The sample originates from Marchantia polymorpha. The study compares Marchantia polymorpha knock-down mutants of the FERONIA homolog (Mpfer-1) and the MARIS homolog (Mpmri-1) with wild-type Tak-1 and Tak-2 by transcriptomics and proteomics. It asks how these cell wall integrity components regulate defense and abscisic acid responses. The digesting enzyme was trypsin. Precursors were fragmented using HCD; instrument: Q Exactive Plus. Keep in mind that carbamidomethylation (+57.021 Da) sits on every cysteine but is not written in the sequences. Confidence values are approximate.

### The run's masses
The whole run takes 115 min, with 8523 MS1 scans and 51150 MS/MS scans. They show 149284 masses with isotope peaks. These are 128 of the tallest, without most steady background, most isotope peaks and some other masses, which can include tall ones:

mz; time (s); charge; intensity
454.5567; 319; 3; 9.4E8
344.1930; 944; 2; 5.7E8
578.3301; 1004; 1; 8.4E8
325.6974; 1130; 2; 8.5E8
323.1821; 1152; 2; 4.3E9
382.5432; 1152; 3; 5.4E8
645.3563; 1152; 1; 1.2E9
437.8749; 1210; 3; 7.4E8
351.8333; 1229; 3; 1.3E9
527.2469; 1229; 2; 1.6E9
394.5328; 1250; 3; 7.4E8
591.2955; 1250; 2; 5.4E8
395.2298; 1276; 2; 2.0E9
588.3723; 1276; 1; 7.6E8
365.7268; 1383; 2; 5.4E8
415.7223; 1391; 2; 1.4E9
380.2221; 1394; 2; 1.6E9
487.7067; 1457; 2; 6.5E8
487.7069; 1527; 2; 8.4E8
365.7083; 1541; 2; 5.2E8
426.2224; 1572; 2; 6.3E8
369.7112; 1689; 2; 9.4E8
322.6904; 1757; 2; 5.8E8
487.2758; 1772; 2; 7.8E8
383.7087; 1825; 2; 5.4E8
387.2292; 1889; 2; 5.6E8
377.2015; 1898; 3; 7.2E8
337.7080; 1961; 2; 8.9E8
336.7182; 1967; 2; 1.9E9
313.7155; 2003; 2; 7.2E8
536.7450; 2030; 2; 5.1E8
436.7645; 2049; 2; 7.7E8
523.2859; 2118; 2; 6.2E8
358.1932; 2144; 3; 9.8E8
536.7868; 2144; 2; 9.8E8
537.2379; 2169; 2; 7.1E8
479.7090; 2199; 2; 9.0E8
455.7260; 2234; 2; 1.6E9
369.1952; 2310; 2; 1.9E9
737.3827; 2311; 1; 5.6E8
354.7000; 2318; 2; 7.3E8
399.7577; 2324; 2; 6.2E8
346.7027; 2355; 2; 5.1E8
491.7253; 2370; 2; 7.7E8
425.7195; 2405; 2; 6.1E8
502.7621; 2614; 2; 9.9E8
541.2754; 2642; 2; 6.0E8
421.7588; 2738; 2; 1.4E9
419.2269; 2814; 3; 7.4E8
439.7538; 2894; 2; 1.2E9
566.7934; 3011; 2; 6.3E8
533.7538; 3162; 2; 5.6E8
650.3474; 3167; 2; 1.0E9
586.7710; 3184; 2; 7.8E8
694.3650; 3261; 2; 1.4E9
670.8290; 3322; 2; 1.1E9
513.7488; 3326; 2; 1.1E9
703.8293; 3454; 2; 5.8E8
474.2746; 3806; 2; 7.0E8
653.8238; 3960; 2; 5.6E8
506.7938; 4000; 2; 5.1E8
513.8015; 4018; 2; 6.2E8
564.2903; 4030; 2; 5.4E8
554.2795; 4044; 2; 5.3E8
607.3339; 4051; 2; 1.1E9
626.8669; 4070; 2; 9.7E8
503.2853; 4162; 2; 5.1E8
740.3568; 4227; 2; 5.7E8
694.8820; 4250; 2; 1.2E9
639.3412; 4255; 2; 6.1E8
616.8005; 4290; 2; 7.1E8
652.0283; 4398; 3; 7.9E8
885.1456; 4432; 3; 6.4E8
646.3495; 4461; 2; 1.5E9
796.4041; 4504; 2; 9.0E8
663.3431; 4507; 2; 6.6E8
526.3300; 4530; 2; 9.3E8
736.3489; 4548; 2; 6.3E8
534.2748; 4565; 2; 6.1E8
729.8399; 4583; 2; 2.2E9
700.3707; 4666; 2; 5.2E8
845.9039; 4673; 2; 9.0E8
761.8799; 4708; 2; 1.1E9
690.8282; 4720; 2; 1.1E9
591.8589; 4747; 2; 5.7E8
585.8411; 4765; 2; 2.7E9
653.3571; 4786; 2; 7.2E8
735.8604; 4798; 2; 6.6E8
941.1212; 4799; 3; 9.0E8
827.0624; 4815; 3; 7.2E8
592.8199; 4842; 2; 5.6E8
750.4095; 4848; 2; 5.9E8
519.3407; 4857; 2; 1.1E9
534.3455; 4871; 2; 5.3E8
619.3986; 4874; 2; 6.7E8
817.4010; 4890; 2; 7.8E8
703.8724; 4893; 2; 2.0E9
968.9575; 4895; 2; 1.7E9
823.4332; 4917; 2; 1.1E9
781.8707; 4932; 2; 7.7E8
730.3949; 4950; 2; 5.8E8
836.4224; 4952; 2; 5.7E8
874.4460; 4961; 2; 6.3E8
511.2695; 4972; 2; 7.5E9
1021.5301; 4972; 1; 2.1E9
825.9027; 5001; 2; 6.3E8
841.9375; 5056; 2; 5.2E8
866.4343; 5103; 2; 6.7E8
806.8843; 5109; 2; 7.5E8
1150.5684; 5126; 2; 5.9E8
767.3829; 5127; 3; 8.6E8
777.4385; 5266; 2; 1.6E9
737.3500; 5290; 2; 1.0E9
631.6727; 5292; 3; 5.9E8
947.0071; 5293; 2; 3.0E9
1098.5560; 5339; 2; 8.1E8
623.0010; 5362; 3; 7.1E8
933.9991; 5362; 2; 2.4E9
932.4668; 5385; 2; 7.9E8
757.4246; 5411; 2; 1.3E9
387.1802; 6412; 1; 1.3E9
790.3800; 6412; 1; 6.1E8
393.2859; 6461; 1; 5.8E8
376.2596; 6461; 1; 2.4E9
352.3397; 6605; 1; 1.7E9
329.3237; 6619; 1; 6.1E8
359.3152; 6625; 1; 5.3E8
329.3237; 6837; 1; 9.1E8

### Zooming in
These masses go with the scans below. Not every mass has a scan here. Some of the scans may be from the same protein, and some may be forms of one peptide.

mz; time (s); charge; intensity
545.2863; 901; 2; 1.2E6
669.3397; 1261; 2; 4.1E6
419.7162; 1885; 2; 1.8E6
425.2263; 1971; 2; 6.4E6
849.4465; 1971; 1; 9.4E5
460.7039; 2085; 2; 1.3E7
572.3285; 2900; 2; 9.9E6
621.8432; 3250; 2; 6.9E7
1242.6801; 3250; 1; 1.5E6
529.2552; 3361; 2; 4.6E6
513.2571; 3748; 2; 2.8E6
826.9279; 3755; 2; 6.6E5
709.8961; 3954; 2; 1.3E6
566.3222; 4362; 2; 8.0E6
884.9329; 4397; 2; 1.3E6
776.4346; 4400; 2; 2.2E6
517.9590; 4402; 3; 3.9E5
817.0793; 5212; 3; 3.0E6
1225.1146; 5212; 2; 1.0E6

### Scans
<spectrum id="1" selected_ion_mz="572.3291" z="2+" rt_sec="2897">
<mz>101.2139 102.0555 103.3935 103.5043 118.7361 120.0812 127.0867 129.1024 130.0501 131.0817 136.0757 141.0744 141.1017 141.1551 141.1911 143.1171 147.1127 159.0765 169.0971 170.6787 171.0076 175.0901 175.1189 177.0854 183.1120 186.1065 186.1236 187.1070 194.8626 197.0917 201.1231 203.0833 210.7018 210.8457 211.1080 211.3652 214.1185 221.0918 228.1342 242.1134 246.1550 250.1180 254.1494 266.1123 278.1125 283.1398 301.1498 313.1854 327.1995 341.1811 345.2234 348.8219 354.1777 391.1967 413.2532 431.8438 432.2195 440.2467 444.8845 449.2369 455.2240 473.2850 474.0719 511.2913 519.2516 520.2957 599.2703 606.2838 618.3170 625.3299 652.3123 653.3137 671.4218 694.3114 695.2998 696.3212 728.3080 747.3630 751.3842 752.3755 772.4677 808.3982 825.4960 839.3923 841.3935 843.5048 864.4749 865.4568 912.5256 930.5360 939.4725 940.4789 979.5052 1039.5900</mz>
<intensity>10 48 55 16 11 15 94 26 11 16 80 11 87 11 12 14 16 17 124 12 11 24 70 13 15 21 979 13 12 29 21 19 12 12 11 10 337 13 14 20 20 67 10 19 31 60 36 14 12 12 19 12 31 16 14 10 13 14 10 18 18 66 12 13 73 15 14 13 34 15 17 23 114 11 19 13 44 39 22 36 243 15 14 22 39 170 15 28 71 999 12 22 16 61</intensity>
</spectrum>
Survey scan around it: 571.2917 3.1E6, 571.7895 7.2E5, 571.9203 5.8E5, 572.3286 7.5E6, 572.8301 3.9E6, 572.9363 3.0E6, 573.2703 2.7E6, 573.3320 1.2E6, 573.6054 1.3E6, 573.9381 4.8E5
Peptide call: NVSATVVQVAR
Posterior probability: 99%
From: GPI inositol-deacylase (AXG93_1478s1020, A0A176VKY3)
What each peak is:
ion	m/z
y9	930.5360
a2	186.1236
b2	214.1185
y7	772.4677
y8	843.5048
internal VS-H2O	169.0971
y6	671.4218
y9-H2O	912.5256
y1	175.1189
y4	473.2850
b3-H2O	283.1398
b3	301.1498
b4-H2O	354.1777
b2-NH3	197.0917
internal TV	201.1231
y2	246.1550
y3	345.2234
b5-H2O	455.2240
internal SA	159.0765
internal SA-CO	131.0817
internal TV-H2O	183.1120
internal VQ	228.1342
y8-H2O	825.4960
y8-H2O^2+	413.2532
internal VS	187.1070
Apparently also in the isolation window: KPEEDELEEVSQER, 3+, precursor 572.94. Ions: y3 432.2195, y4 519.2516, b5 599.2703, y5 618.3170, b6 728.3080, y6 747.3630, b7 841.3935

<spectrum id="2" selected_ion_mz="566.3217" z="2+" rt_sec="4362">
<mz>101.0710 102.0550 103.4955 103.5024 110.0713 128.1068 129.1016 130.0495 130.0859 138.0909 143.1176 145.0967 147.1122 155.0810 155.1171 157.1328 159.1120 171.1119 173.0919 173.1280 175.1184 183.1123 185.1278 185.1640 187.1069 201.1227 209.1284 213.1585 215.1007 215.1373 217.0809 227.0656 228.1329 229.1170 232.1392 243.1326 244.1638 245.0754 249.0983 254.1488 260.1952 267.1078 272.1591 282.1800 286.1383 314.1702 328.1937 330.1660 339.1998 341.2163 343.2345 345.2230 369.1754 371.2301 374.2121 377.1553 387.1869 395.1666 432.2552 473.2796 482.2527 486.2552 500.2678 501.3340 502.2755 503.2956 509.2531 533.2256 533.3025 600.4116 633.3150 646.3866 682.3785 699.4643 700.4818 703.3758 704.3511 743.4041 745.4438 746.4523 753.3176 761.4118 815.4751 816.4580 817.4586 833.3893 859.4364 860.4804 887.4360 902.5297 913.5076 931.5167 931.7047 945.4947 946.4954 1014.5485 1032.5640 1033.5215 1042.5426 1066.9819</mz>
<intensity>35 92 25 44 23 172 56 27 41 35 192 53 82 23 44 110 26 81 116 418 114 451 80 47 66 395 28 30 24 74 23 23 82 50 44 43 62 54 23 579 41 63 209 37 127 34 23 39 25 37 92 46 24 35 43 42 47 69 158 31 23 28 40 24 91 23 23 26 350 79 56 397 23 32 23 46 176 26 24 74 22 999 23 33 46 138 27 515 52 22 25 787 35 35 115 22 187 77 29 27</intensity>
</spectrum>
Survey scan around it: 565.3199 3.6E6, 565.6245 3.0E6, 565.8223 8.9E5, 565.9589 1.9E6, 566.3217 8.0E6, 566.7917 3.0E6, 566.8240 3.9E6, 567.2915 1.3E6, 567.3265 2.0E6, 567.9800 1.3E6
Peptide call: VTAVDLTSLGR
Posterior probability: 99%
From: AB hydrolase-1 domain-containing protein (Mp_6g05630, A0AAF6BNV8)
What each peak is:
ion	m/z
y7	761.4118
y9	931.5167
b3-H2O	254.1488
y8	860.4804
b2-H2O	183.1123
a2	173.1280
y6	646.3866
b2	201.1227
y5	533.3025
b3	272.1591
internal AV-CO	143.1176
y10	1032.5640
y4	432.2552
internal AVD	286.1383
internal TA	173.0919
y1	175.1184
a4	343.2345
internal AV	171.1119
internal LT	215.1373
a3	244.1638
internal TA-CO	145.0967
internal DL	229.1170
internal TAVD	387.1869
y3	345.2230
y2	232.1392
internal DLT	330.1660
b4	371.2301
b5	486.2552
y7-H2O	743.4041
y9-H2O	913.5076
internal VD	215.1007
b7-H2O	682.3785
internal TA-H2O	155.0810
y3-NH3	328.1937
y10-H2O	1014.5485
Apparently also in the isolation window: VSLEACVQAR, 2+, precursor 566.79. Ions: b2 187.1069, y3 374.2121, y4 473.2796, b5 500.2678, y5 633.3150, y6 704.3511, y7 833.3893

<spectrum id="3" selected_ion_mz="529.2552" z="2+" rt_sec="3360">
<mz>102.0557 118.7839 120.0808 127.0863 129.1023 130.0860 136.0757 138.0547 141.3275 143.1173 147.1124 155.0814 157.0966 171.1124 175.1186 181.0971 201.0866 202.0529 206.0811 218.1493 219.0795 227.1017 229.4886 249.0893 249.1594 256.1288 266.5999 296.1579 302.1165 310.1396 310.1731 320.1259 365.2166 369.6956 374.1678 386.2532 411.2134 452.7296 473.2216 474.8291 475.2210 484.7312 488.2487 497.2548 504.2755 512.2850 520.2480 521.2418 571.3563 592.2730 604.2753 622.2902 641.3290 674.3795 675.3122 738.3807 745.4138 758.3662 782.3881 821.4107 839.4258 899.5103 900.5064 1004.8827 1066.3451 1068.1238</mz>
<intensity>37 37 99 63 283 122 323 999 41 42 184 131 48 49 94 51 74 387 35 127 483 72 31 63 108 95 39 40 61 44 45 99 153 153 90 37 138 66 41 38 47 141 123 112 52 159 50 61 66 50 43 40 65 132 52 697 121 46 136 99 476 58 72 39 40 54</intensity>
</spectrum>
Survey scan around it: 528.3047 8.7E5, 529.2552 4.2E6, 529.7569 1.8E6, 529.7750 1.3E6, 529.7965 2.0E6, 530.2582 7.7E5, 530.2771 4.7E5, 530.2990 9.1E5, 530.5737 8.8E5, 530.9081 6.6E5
Peptide call: AM[Oxidation]TPEFFAK
Posterior probability: 99%
From: Enoyl-CoA hydratase (AXG93_3545s1120, A0A176VW16)
What each peak is:
ion	m/z
y6	738.3807
b2	219.0795
y7	839.4258
y1-H2O	129.1023
y1	147.1124
y4	512.2850
y6^2+	369.6956
y3	365.2166
y8-H2O^2+	484.7312
y7-H2O^2+	411.2134
b2-CH4SO	155.0814
y2	218.1493
y1-NH3	130.0860
prec-CH4SO^2+	497.2548
immonium F	120.0808
b3	320.1259
y7-H2O	821.4107
b3-CH4SO	256.1288
internal PEF	374.1678
internal PE	227.1017
y5	641.3290
internal M[Oxidation]T	249.0893
b3-H2O	302.1165
internal PEFF	521.2418
internal PEFFA	592.2730
prec-H2O^2+	520.2480
internal TPEF	475.2210
immonium E	102.0557

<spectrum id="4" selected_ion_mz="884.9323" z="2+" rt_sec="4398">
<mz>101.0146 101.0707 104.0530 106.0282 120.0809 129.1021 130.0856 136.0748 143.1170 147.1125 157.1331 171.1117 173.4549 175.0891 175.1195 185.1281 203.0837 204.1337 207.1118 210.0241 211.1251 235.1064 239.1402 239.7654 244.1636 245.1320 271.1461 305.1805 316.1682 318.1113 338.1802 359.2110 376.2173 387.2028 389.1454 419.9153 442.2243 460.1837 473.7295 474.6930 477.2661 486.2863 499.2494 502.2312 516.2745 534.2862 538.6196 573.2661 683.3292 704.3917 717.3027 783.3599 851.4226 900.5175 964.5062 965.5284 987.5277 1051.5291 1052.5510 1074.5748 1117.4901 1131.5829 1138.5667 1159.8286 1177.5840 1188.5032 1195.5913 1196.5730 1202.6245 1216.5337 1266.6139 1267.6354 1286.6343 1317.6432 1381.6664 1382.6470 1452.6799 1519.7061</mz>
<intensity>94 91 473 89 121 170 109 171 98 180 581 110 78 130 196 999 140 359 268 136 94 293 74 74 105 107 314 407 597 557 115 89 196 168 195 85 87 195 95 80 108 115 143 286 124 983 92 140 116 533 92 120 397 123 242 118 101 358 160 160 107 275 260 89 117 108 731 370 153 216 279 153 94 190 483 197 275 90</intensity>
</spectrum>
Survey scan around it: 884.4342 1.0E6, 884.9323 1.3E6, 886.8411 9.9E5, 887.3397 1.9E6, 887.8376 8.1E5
Peptide call: AIMADAGSSLM[Oxidation]GIGTATGK with an M+1 precursor
Posterior probability: 99%
From: Uncharacterized protein (AXG93_2956s1200, A0A176WAR6)
What each peak is:
ion	m/z
b2	185.1281
y6	534.2862
y13	1195.5913
b3	316.1682
a2	157.1331
internal MAD	318.1113
y8	704.3917
y15	1381.6664
immonium M	104.0530
y3	305.1805
y9	851.4226
y2	204.1337
y11	1051.5291
b5	502.2312
y14	1266.6139
y16	1452.6799
y12	1138.5667
y10	964.5062
y4	376.2173
internal MADA	389.1454
y1	147.1125
y1-H2O	129.1021
b4	387.2028
y12-CH4SO	1074.5748
y14-CH4SO	1202.6245
internal MA	203.0837
b6	573.2661
internal MA-CO	175.0891
y6-H2O	516.2745
y17-H2O^2+	783.3599
y13-H2O	1177.5840
internal GI	171.1117
y1-NH3	130.0856
y5	477.2661
internal IM	245.1320
internal GI-CO	143.1170
a4	359.2110

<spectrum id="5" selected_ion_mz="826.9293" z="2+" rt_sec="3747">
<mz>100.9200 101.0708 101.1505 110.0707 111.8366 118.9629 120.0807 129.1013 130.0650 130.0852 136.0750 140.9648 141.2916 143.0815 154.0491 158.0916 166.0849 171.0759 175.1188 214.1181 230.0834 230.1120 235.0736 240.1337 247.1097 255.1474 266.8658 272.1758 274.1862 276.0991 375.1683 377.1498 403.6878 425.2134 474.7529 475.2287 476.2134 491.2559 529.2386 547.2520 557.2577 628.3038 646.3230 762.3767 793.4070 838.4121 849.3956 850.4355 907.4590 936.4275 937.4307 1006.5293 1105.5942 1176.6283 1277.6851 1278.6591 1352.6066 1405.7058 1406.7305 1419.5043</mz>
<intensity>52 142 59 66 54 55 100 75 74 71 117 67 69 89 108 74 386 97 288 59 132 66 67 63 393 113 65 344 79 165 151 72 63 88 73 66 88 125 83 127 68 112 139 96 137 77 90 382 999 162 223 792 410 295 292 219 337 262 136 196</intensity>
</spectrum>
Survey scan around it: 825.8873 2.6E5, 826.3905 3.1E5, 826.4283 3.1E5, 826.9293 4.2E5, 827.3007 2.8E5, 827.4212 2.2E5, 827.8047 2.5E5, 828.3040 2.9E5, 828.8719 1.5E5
Peptide call: VM[Oxidation]QTAVVGGPTGLSYR with an M+1 precursor
Posterior probability: 99%
From: Protein kinase domain-containing protein (AXG93_773s1210, A0A176WBX1)
What each peak is:
ion	m/z
y9	907.4590
y10	1006.5293
y11	1105.5942
b2	247.1097
y8	850.4355
y12	1176.6283
y13	1277.6851
y1	175.1188
internal M[Oxidation]Q	276.0991
b3	375.1683
immonium Q	101.0708
b6	646.3230
y7	793.4070
b5	547.2520
immonium Y	136.0750
b6-H2O	628.3038
b4	476.2134
y3	425.2134
b5-H2O	529.2386
y1-NH3	158.0916
internal M[Oxidation]QT	377.1498
internal QT	230.1120
internal VGG	214.1181

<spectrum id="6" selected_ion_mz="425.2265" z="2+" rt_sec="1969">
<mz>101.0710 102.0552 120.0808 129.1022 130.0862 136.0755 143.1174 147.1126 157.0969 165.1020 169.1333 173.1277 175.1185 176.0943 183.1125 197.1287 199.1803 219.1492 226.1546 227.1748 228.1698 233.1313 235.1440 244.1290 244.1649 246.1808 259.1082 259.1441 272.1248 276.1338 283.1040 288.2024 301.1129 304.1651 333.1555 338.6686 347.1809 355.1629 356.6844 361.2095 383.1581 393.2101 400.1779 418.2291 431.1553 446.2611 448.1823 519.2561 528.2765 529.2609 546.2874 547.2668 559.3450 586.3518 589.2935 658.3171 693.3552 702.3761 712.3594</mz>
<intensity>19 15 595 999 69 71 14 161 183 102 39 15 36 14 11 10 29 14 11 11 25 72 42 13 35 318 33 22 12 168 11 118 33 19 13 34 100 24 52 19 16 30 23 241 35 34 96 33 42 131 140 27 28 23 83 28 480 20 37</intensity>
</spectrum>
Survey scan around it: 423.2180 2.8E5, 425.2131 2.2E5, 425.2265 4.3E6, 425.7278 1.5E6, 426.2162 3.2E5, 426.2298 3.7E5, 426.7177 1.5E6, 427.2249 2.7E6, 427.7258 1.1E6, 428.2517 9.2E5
Peptide call: GVFQGDVK
Posterior probability: 99%
From: Enoyl-CoA hydratase (AXG93_3545s1120, A0A176VW16)
What each peak is:
ion	m/z
a2	129.1022
immonium F	120.0808
y6	693.3552
y2	246.1808
y4	418.2291
b2	157.0969
internal FQ	276.1338
y1	147.1126
y5	546.2874
y5-NH3	529.2609
y6^2+	347.1809
internal FQGD	448.1823
y1-NH3	130.0862
y5-H2O	528.2765
y6-NH3^2+	338.6686
internal QGD	301.1129
y2-H2O	228.1698
immonium Q	101.0710
b3	304.1651
y3	361.2095
internal FQG	333.1555
internal GDV	272.1248

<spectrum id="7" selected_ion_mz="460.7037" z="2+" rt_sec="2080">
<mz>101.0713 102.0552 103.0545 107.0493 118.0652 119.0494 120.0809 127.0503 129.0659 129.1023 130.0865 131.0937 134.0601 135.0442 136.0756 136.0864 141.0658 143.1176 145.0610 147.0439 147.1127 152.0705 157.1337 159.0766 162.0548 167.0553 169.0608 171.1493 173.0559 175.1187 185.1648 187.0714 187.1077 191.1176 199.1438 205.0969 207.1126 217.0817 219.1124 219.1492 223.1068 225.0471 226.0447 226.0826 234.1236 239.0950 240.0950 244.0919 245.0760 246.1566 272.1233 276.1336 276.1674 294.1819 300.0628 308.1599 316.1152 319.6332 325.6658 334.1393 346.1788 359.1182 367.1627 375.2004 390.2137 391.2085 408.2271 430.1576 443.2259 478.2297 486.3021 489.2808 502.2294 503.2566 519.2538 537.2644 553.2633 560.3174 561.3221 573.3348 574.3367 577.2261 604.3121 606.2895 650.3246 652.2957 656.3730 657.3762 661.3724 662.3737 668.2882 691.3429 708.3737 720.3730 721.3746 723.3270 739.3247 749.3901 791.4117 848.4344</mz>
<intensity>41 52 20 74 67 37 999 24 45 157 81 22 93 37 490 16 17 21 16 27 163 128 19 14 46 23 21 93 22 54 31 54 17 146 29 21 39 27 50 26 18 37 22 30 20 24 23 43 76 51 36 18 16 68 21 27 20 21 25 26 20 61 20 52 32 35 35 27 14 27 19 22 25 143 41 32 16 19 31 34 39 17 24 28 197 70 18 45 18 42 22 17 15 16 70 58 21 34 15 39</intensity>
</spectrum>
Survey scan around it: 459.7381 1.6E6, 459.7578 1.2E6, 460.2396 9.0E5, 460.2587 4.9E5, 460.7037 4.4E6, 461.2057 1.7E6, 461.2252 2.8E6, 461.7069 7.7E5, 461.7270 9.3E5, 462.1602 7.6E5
Peptide call: no peptide assigned
Some peaks fit a peptide that may have been co-isolated: GDVFQEAR, 2+, precursor 461.22. Ions: b2 173.0559, y1 175.1187, y2 246.1566, b3 272.1233, y3 375.2004, y4 503.2566, y5 650.3246, y6 749.3901

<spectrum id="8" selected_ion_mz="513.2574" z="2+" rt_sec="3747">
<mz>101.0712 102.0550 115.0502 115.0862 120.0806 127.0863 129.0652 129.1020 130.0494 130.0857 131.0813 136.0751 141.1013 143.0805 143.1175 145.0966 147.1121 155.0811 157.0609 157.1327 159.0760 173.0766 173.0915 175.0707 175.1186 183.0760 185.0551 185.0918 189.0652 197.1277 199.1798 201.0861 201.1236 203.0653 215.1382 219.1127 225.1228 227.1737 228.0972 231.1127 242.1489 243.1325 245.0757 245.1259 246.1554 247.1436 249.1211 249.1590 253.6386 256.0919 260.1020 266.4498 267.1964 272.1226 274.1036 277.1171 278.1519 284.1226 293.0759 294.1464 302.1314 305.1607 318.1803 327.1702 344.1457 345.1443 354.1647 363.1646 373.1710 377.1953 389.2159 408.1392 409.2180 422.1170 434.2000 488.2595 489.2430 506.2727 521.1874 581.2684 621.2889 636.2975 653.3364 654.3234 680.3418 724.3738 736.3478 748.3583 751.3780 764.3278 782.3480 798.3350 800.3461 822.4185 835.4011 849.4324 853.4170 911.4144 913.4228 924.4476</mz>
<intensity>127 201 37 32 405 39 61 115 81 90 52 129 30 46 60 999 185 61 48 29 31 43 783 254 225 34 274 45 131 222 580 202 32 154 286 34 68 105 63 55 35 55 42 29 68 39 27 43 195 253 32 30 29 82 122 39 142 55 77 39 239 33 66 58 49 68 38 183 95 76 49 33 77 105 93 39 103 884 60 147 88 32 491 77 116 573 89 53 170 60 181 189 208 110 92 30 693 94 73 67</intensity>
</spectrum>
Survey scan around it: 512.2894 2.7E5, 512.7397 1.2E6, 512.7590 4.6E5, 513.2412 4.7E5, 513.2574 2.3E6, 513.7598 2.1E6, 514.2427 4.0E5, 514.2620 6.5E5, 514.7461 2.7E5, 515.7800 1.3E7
Peptide call: TAEAFPSFR
Posterior probability: 99%
From: GPI inositol-deacylase (AXG93_1478s1020, A0A176VKY3)
What each peak is:
ion	m/z
a2	145.0966
y4	506.2727
b2	173.0915
y7	853.4170
y6	724.3738
y5	653.3364
immonium F	120.0806
b3	302.1314
y1	175.1186
internal AE	201.0861
immonium E	102.0550
y4^2+	253.6386
y4-NH3	489.2430
b4	373.1710
y7-H2O	835.4011
internal AEA	272.1226
y3	409.2180
y8	924.4476
b2-H2O	155.0811
y5^2+	327.1702
b3-H2O	284.1226
internal PS	185.0918
y4-H2O	488.2595
internal AF	219.1127
internal AE-H2O	183.0760
y2-NH3	305.1607
y4-NH3^2+	245.1259

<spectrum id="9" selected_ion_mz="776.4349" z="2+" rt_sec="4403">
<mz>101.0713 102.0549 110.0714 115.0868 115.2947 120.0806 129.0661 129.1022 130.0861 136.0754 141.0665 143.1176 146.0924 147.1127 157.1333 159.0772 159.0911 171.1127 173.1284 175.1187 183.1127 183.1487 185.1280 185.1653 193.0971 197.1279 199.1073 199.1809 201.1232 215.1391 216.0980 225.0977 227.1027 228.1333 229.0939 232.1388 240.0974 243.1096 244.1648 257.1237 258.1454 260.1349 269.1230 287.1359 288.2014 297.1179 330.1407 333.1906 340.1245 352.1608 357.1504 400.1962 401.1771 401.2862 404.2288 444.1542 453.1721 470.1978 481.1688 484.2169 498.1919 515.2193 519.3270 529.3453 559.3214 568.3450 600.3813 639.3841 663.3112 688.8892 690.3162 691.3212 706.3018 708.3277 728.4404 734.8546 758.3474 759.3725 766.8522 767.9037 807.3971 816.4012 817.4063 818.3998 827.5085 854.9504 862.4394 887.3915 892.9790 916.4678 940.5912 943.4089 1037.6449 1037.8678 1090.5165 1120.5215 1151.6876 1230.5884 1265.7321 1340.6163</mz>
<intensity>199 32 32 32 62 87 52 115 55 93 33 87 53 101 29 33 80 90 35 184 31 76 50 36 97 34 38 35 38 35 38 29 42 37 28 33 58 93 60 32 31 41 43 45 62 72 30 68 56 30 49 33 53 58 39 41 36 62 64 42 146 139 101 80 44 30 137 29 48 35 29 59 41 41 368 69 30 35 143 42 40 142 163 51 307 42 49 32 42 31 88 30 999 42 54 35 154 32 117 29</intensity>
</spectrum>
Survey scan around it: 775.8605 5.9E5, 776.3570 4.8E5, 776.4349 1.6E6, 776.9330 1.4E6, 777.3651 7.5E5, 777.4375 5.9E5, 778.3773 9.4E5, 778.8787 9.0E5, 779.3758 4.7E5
Peptide call: ASQNNPIVQAQLLR
Posterior probability: 99%
From: Nucleotide exchange factor Fes1 domain-containing protein (Mp_5g02980, A0AAF6BED4)
What each peak is:
ion	m/z
y9	1037.6449
y6	728.4404
y7	827.5085
immonium Q	101.0713
y1	175.1187
y10	1151.6876
b5-NH3	498.1919
b5	515.2193
y5	600.3813
y11	1265.7321
y9^2+	519.3270
internal QN	243.1096
y8	940.5912
y4	529.3453
y2	288.2014
y3	401.2862
b4	401.1771
internal QNN	357.1504
b3	287.1359
b3-H2O	269.1230
b7-NH3	708.3277
b8-NH3	807.3971
internal SQ	216.0980
internal VQ	228.1333
y12-NH3^2+	688.8892
b2-H2O	141.0665
b2	159.0772
internal SQN	330.1407
internal NN	229.0939

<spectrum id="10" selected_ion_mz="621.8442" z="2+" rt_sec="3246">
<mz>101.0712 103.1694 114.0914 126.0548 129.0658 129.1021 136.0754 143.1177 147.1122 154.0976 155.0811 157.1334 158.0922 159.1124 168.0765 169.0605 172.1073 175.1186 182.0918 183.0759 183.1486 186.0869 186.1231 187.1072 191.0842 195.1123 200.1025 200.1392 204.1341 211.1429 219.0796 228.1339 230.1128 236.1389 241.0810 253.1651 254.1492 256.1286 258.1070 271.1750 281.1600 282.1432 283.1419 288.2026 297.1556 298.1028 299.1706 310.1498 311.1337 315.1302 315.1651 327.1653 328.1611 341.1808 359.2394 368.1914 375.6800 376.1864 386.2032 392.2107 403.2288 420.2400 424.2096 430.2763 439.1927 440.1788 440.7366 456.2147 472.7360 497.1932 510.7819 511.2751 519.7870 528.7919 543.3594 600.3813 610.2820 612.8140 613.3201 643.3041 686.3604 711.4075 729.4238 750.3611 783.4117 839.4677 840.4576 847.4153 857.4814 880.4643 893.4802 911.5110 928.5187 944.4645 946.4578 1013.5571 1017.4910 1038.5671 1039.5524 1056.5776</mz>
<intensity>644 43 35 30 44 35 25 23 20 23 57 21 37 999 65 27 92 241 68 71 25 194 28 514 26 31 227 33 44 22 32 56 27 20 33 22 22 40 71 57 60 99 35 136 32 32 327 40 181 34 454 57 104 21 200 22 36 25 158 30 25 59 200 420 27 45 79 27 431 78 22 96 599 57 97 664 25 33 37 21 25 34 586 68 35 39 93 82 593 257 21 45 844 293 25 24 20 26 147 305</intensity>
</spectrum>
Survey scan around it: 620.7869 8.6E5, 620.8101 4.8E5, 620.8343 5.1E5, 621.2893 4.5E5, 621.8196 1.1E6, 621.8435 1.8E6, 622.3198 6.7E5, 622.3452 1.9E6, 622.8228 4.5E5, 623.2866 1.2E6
Peptide call: SVQAQEGIAALR
Posterior probability: 99%
From: Uncharacterized protein (AXG93_2956s1200, A0A176WAR6)
What each peak is:
ion	m/z
a2	159.1124
y9	928.5187
y6	600.3813
immonium Q	101.0712
y10-H2O^2+	519.7870
y8	857.4814
y7	729.4238
b2	187.1072
b3	315.1651
y4	430.2763
y10	1056.5776
y1	175.1186
internal QA	200.1025
y3	359.2394
b4	386.2032
y10-NH3	1039.5524
y2	288.2026
internal QAQ	328.1611
y5	543.3594
y8-NH3	840.4576
internal QA-CO	172.1073
internal QE	258.1070
y8-H2O^2+	420.2400
y10^2+	528.7919
y2-NH3	271.1750
internal VQ	228.1339
y8-H2O	839.4677
y1-NH3	158.0922
internal QEG	315.1302
y7-H2O	711.4075
internal VQ-CO	200.1392
b3-H2O	297.1556
internal QE-CO	230.1128
y10-H2O	1038.5671
b4-H2O	368.1914
b6	643.3041
Apparently also in the isolation window: QGIPPPSM[Oxidation]PFR, 2+, precursor 621.82. Ions: b2 186.0869, b3 299.1706, y6 750.3611, y7 847.4153, y8 944.4645

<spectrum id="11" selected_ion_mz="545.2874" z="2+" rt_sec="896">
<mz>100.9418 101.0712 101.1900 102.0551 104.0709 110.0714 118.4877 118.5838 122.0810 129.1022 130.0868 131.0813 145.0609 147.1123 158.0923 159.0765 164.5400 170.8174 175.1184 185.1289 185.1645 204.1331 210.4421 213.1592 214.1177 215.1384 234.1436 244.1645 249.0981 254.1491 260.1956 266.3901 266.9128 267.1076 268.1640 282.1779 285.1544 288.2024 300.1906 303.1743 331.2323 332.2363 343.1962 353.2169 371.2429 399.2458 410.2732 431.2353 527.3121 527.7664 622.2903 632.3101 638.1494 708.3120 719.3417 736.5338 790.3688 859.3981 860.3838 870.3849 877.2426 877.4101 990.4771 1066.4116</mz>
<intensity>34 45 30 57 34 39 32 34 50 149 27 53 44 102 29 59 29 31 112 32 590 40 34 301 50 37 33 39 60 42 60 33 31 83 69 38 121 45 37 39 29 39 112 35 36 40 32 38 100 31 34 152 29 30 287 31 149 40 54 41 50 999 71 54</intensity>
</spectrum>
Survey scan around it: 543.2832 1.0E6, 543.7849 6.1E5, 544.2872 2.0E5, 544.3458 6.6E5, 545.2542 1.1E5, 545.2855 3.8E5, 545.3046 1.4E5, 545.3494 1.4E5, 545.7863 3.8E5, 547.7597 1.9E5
Peptide call: VLSASSNQGAR
Posterior probability: 99%
From: Protein kinase domain-containing protein (AXG93_773s1210, A0A176WBX1)
What each peak is:
ion	m/z
y9	877.4101
a2	185.1645
b2	213.1592
y7	719.3417
y6	632.3101
y1	175.1184
internal SA	159.0765
y9-NH3	860.3838
internal SA-CO	131.0813
immonium Q	101.0712
y9-H2O	859.3981
y3	303.1743
b3-H2O	282.1779
y4	431.2353
b3	300.1906
b4-H2O	353.2169
y1-NH3	158.0923

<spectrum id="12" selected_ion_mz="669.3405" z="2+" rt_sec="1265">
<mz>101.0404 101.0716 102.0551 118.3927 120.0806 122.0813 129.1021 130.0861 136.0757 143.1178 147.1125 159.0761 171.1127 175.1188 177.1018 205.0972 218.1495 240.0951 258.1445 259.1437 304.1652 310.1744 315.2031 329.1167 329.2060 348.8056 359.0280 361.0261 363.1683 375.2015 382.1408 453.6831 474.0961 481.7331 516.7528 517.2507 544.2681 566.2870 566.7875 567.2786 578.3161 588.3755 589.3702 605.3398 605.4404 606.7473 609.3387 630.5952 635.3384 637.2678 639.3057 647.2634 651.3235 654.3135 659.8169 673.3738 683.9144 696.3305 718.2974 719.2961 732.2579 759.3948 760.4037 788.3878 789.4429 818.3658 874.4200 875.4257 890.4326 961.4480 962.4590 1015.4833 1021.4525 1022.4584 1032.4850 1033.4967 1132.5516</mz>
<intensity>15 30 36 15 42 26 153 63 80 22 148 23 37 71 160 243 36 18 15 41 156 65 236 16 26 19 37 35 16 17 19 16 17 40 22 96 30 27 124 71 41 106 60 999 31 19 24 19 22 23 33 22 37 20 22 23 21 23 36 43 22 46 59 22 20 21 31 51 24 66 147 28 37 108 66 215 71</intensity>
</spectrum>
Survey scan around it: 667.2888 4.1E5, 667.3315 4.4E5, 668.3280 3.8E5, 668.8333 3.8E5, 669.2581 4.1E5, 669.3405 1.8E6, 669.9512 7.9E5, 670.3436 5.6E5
Peptide call: not identified
Some peaks fit a peptide that may have been co-isolated: GFVASDSKNDPAK, 2+, precursor 668.33. Ions: y1 147.1125, b2 205.0972, y2 218.1495, b3 304.1652, y3 315.2031, b4 375.2015, y7 759.3948, b10 1021.4525

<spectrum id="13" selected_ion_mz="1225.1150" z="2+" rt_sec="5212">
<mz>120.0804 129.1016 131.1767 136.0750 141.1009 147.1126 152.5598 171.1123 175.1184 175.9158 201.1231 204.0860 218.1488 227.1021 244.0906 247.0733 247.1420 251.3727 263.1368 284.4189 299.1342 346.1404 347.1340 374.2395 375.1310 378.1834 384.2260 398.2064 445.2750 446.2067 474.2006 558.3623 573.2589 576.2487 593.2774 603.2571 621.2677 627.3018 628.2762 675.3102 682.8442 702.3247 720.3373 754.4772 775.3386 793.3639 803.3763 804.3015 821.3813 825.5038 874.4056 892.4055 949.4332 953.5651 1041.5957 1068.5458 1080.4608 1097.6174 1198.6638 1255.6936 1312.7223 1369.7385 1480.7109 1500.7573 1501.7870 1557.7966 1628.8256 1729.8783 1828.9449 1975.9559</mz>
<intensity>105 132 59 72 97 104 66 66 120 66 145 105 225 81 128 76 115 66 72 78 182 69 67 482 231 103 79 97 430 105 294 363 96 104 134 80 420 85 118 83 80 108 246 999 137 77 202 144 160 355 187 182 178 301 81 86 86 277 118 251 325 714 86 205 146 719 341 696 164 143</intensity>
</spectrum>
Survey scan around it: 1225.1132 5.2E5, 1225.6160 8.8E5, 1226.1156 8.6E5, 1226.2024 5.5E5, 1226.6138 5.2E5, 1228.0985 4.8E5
Peptide call: GADMVFVTAGMGGGTGSGAAPVIAGVAK
Posterior probability: 99%
From: Uncharacterized protein (AXG93_2956s1200, A0A176WAR6)
What each peak is:
ion	m/z
y8	754.4772
y19	1557.7966
y17	1369.7385
y21	1729.8783
y4	374.2395
y5	445.2750
b6	621.2677
y6	558.3623
y9	825.5038
y20	1628.8256
y16	1312.7223
y11	953.5651
b5	474.2006
y13	1097.6174
y15	1255.6936
b7	720.3373
b4	375.1310
y2	218.1488
y18	1500.7573
b8-H2O	803.3763
b9-H2O	874.4056
b9	892.4055
b10	949.4332
y22	1828.9449
b8	821.3813
y2-NH3	201.1231
y1-H2O	129.1016
b3	244.0906
y14	1198.6638
internal VF	247.1420
b7-H2O	702.3247
a5	446.2067
immonium F	120.0804
y1	147.1126
internal MVF	378.1834
b11	1080.4608
b6-H2O	603.2571
internal DM	247.0733
internal DMV	346.1404
a4	347.1340
internal VA	171.1123

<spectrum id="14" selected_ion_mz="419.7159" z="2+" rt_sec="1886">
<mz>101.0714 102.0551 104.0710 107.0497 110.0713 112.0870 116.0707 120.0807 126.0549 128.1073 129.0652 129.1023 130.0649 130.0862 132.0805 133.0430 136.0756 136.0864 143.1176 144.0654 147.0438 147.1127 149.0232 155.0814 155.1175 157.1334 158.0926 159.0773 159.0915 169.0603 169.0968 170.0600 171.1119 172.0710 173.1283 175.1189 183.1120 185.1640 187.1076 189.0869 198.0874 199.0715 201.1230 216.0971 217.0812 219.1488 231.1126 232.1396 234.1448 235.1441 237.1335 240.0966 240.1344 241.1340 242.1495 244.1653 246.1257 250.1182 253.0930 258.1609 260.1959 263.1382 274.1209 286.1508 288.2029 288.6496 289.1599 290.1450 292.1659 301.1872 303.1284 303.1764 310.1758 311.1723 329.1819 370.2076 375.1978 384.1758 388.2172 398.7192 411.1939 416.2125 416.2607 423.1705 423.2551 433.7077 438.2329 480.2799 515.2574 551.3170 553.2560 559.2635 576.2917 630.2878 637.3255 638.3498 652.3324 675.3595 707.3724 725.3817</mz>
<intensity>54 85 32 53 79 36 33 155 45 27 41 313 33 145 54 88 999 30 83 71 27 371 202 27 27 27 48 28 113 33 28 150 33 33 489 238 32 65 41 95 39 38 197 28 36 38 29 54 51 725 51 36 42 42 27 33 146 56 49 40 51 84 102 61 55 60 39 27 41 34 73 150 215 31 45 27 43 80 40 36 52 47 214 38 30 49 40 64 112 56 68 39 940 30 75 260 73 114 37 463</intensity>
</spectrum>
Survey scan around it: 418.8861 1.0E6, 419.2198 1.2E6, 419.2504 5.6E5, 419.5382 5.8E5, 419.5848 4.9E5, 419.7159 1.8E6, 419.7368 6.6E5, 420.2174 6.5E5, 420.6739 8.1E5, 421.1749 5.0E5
Peptide call: YVCIAGR
Posterior probability: 99%
From: GPI inositol-deacylase (AXG93_1478s1020, A0A176VKY3)
What each peak is:
ion	m/z
immonium Y	136.0756
y5	576.2917
a2	235.1441
y1	175.1189
y4	416.2607
y3	303.1764
y6	675.3595
immonium C(cam)	133.0430
b2	263.1382
y3-NH3	286.1508
y5^2+	288.6496
y2	232.1396
y1-NH3	158.0926
y5-NH3	559.2635
b3	423.1705
immonium R-NH3	112.0870
internal IAG	242.1495

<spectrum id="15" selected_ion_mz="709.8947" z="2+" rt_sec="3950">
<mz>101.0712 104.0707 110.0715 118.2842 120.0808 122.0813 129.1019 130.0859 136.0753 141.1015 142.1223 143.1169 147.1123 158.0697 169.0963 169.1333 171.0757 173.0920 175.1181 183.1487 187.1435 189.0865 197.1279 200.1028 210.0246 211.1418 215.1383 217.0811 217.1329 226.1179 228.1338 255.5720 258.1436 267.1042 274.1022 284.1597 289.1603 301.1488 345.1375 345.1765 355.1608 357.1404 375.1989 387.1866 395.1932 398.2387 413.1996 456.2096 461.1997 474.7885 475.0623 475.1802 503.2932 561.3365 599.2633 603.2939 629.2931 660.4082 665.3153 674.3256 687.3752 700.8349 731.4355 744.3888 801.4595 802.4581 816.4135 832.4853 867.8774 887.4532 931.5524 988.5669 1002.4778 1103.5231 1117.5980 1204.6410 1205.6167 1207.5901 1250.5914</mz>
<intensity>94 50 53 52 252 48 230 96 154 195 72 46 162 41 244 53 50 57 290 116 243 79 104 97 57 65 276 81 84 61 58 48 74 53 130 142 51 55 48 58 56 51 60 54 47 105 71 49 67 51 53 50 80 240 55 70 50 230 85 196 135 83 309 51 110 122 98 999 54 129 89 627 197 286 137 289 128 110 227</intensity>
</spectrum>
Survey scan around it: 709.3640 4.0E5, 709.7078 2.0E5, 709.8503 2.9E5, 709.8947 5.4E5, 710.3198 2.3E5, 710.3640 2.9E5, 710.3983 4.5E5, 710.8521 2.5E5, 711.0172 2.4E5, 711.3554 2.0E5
Peptide call: LTSEGVTAVSTVVR
Posterior probability: 99%
From: Protein kinase domain-containing protein (AXG93_773s1210, A0A176WBX1)
What each peak is:
ion	m/z
y8	832.4853
y10	988.5669
y7	731.4355
y1	175.1181
y12	1204.6410
b2	215.1383
a2	187.1435
y5	561.3365
y6	660.4082
b3-H2O	284.1597
y11	1117.5980
internal SEG	274.1022
b2-H2O	197.1279
y9	931.5524
internal GVT	258.1436
b4-H2O	413.1996
internal EGVT	387.1866

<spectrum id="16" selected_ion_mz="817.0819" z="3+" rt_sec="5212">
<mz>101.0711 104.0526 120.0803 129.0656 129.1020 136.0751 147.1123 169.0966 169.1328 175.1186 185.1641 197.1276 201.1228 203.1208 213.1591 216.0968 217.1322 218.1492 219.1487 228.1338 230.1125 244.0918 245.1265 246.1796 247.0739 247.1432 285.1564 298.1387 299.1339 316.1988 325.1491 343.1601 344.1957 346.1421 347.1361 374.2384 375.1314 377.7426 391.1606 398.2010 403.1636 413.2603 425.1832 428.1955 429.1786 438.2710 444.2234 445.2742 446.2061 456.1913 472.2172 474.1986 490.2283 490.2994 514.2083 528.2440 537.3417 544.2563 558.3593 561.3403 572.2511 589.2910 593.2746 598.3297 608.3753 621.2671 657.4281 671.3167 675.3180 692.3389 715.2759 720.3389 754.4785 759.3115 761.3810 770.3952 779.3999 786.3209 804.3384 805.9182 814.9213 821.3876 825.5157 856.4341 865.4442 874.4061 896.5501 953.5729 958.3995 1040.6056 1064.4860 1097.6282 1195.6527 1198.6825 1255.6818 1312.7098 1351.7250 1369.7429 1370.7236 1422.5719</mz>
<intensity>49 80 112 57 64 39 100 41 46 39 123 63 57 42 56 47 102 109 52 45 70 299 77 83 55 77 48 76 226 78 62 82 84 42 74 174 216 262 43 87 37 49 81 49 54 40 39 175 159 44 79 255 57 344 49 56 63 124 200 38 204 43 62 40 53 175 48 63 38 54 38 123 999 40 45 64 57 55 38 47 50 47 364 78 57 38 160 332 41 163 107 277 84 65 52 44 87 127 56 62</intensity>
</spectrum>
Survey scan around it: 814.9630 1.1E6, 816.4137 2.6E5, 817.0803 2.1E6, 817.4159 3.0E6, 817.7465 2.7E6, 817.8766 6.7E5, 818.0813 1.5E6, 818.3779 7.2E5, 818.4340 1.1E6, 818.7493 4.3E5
Same neutral mass as scan 13, at another charge and at about the same time. Shared peaks include scan 13's y6, y8, y9, y11, y13, y14, y16 and y17.
Peptide call: GADMVFVTAGMGGGTGSGAAPVIAGVAK
Posterior probability: 99%
From: Uncharacterized protein (AXG93_2956s1200, A0A176WAR6)
What each peak is:
ion	m/z
y8	754.4785
y9	825.5157
y11	953.5729
b3	244.0918
y13	1097.6282
y8^2+	377.7426
b5	474.1986
b4	375.1314
y6	558.3593
y5	445.2742
b6	621.2671
y4	374.2384
y12	1040.6056
y10	896.5501
a5	446.2061
y17	1369.7429
internal VI-CO	185.1641
b7	720.3389
immonium F	120.0803
y2	218.1492
y1	147.1123
y17-H2O	1351.7250
immonium M	104.0526
y21-H2O^2+	856.4341
internal VF	247.1432
a4	347.1361
internal TAG	230.1125
y14	1198.6825
y1-H2O	129.1020
y19-H2O^2+	770.3952
internal PV	197.1276
a6	593.2746
y21^2+	865.4442
y2-NH3	201.1228
y19^2+	779.3999
b2	129.0656
internal VI	213.1591
internal DM	247.0739
a7	692.3389
internal VF-CO	219.1487
y20^2+	814.9213
a2	101.0711
y9^2+	413.2603
y7	657.4281
a3	216.0968
b8	821.3876
y20-H2O^2+	805.9182
internal PV-CO	169.1328
internal AGV	228.1338
y16	1312.7098
b5-H2O	456.1913
internal DMV	346.1421
internal AP	169.0966
internal PVIAG	438.2710
b9-H2O	874.4061

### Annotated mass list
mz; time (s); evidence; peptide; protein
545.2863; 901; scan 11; VLSASSNQGAR; Protein kinase domain-containing protein (A0A176WBX1)
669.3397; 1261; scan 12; unlabelled; -
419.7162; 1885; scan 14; YVCIAGR; GPI inositol-deacylase (A0A176VKY3)
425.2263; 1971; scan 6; GVFQGDVK; Enoyl-CoA hydratase (A0A176VW16)
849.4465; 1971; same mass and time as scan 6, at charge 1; GVFQGDVK; Enoyl-CoA hydratase (A0A176VW16)
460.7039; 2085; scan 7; unlabelled; -
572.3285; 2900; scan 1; NVSATVVQVAR; GPI inositol-deacylase (A0A176VKY3)
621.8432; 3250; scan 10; SVQAQEGIAALR; Uncharacterized protein (A0A176WAR6)
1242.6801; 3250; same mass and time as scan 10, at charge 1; SVQAQEGIAALR; Uncharacterized protein (A0A176WAR6)
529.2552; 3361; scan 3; AM[Oxidation]TPEFFAK; Enoyl-CoA hydratase (A0A176VW16)
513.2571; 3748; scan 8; TAEAFPSFR; GPI inositol-deacylase (A0A176VKY3)
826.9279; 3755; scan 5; VM[Oxidation]QTAVVGGPTGLSYR with an M+1 precursor; Protein kinase domain-containing protein (A0A176WBX1)
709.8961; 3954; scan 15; LTSEGVTAVSTVVR; Protein kinase domain-containing protein (A0A176WBX1)
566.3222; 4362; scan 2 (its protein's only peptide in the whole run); VTAVDLTSLGR; AB hydrolase-1 domain-containing protein (A0AAF6BNV8) (rests on one peptide)
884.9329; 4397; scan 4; AIMADAGSSLM[Oxidation]GIGTATGK with an M+1 precursor; Uncharacterized protein (A0A176WAR6)
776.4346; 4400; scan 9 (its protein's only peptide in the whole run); ASQNNPIVQAQLLR; Nucleotide exchange factor Fes1 domain-containing protein (A0AAF6BED4) (rests on one peptide)
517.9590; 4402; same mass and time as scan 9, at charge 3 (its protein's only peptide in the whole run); ASQNNPIVQAQLLR; Nucleotide exchange factor Fes1 domain-containing protein (A0AAF6BED4) (rests on one peptide)
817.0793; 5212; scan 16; GADMVFVTAGMGGGTGSGAAPVIAGVAK; Uncharacterized protein (A0A176WAR6)
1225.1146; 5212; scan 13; GADMVFVTAGMGGGTGSGAAPVIAGVAK; Uncharacterized protein (A0A176WAR6)

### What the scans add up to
- Scans 1, 8 and 14: 3 peptides of GPI inositol-deacylase (AXG93_1478s1020, A0A176VKY3). These scans cover residues 146-156, 276-282 and 326-334 of its 404 residues.
- Scans 3 and 6: 2 peptides of Enoyl-CoA hydratase (AXG93_3545s1120, A0A176VW16). These scans cover residues 81-88 and 244-252 of its 267 residues.
- Scans 4, 10, 13 and 16: 3 peptides of Uncharacterized protein (AXG93_2956s1200, A0A176WAR6). These scans cover residues 252-279, 301-312 and 373-391 of its 633 residues.
- Scans 5, 11 and 15: 3 peptides of Protein kinase domain-containing protein (AXG93_773s1210, A0A176WBX1). These scans cover residues 251-266, 637-647 and 758-771 of its 1059 residues.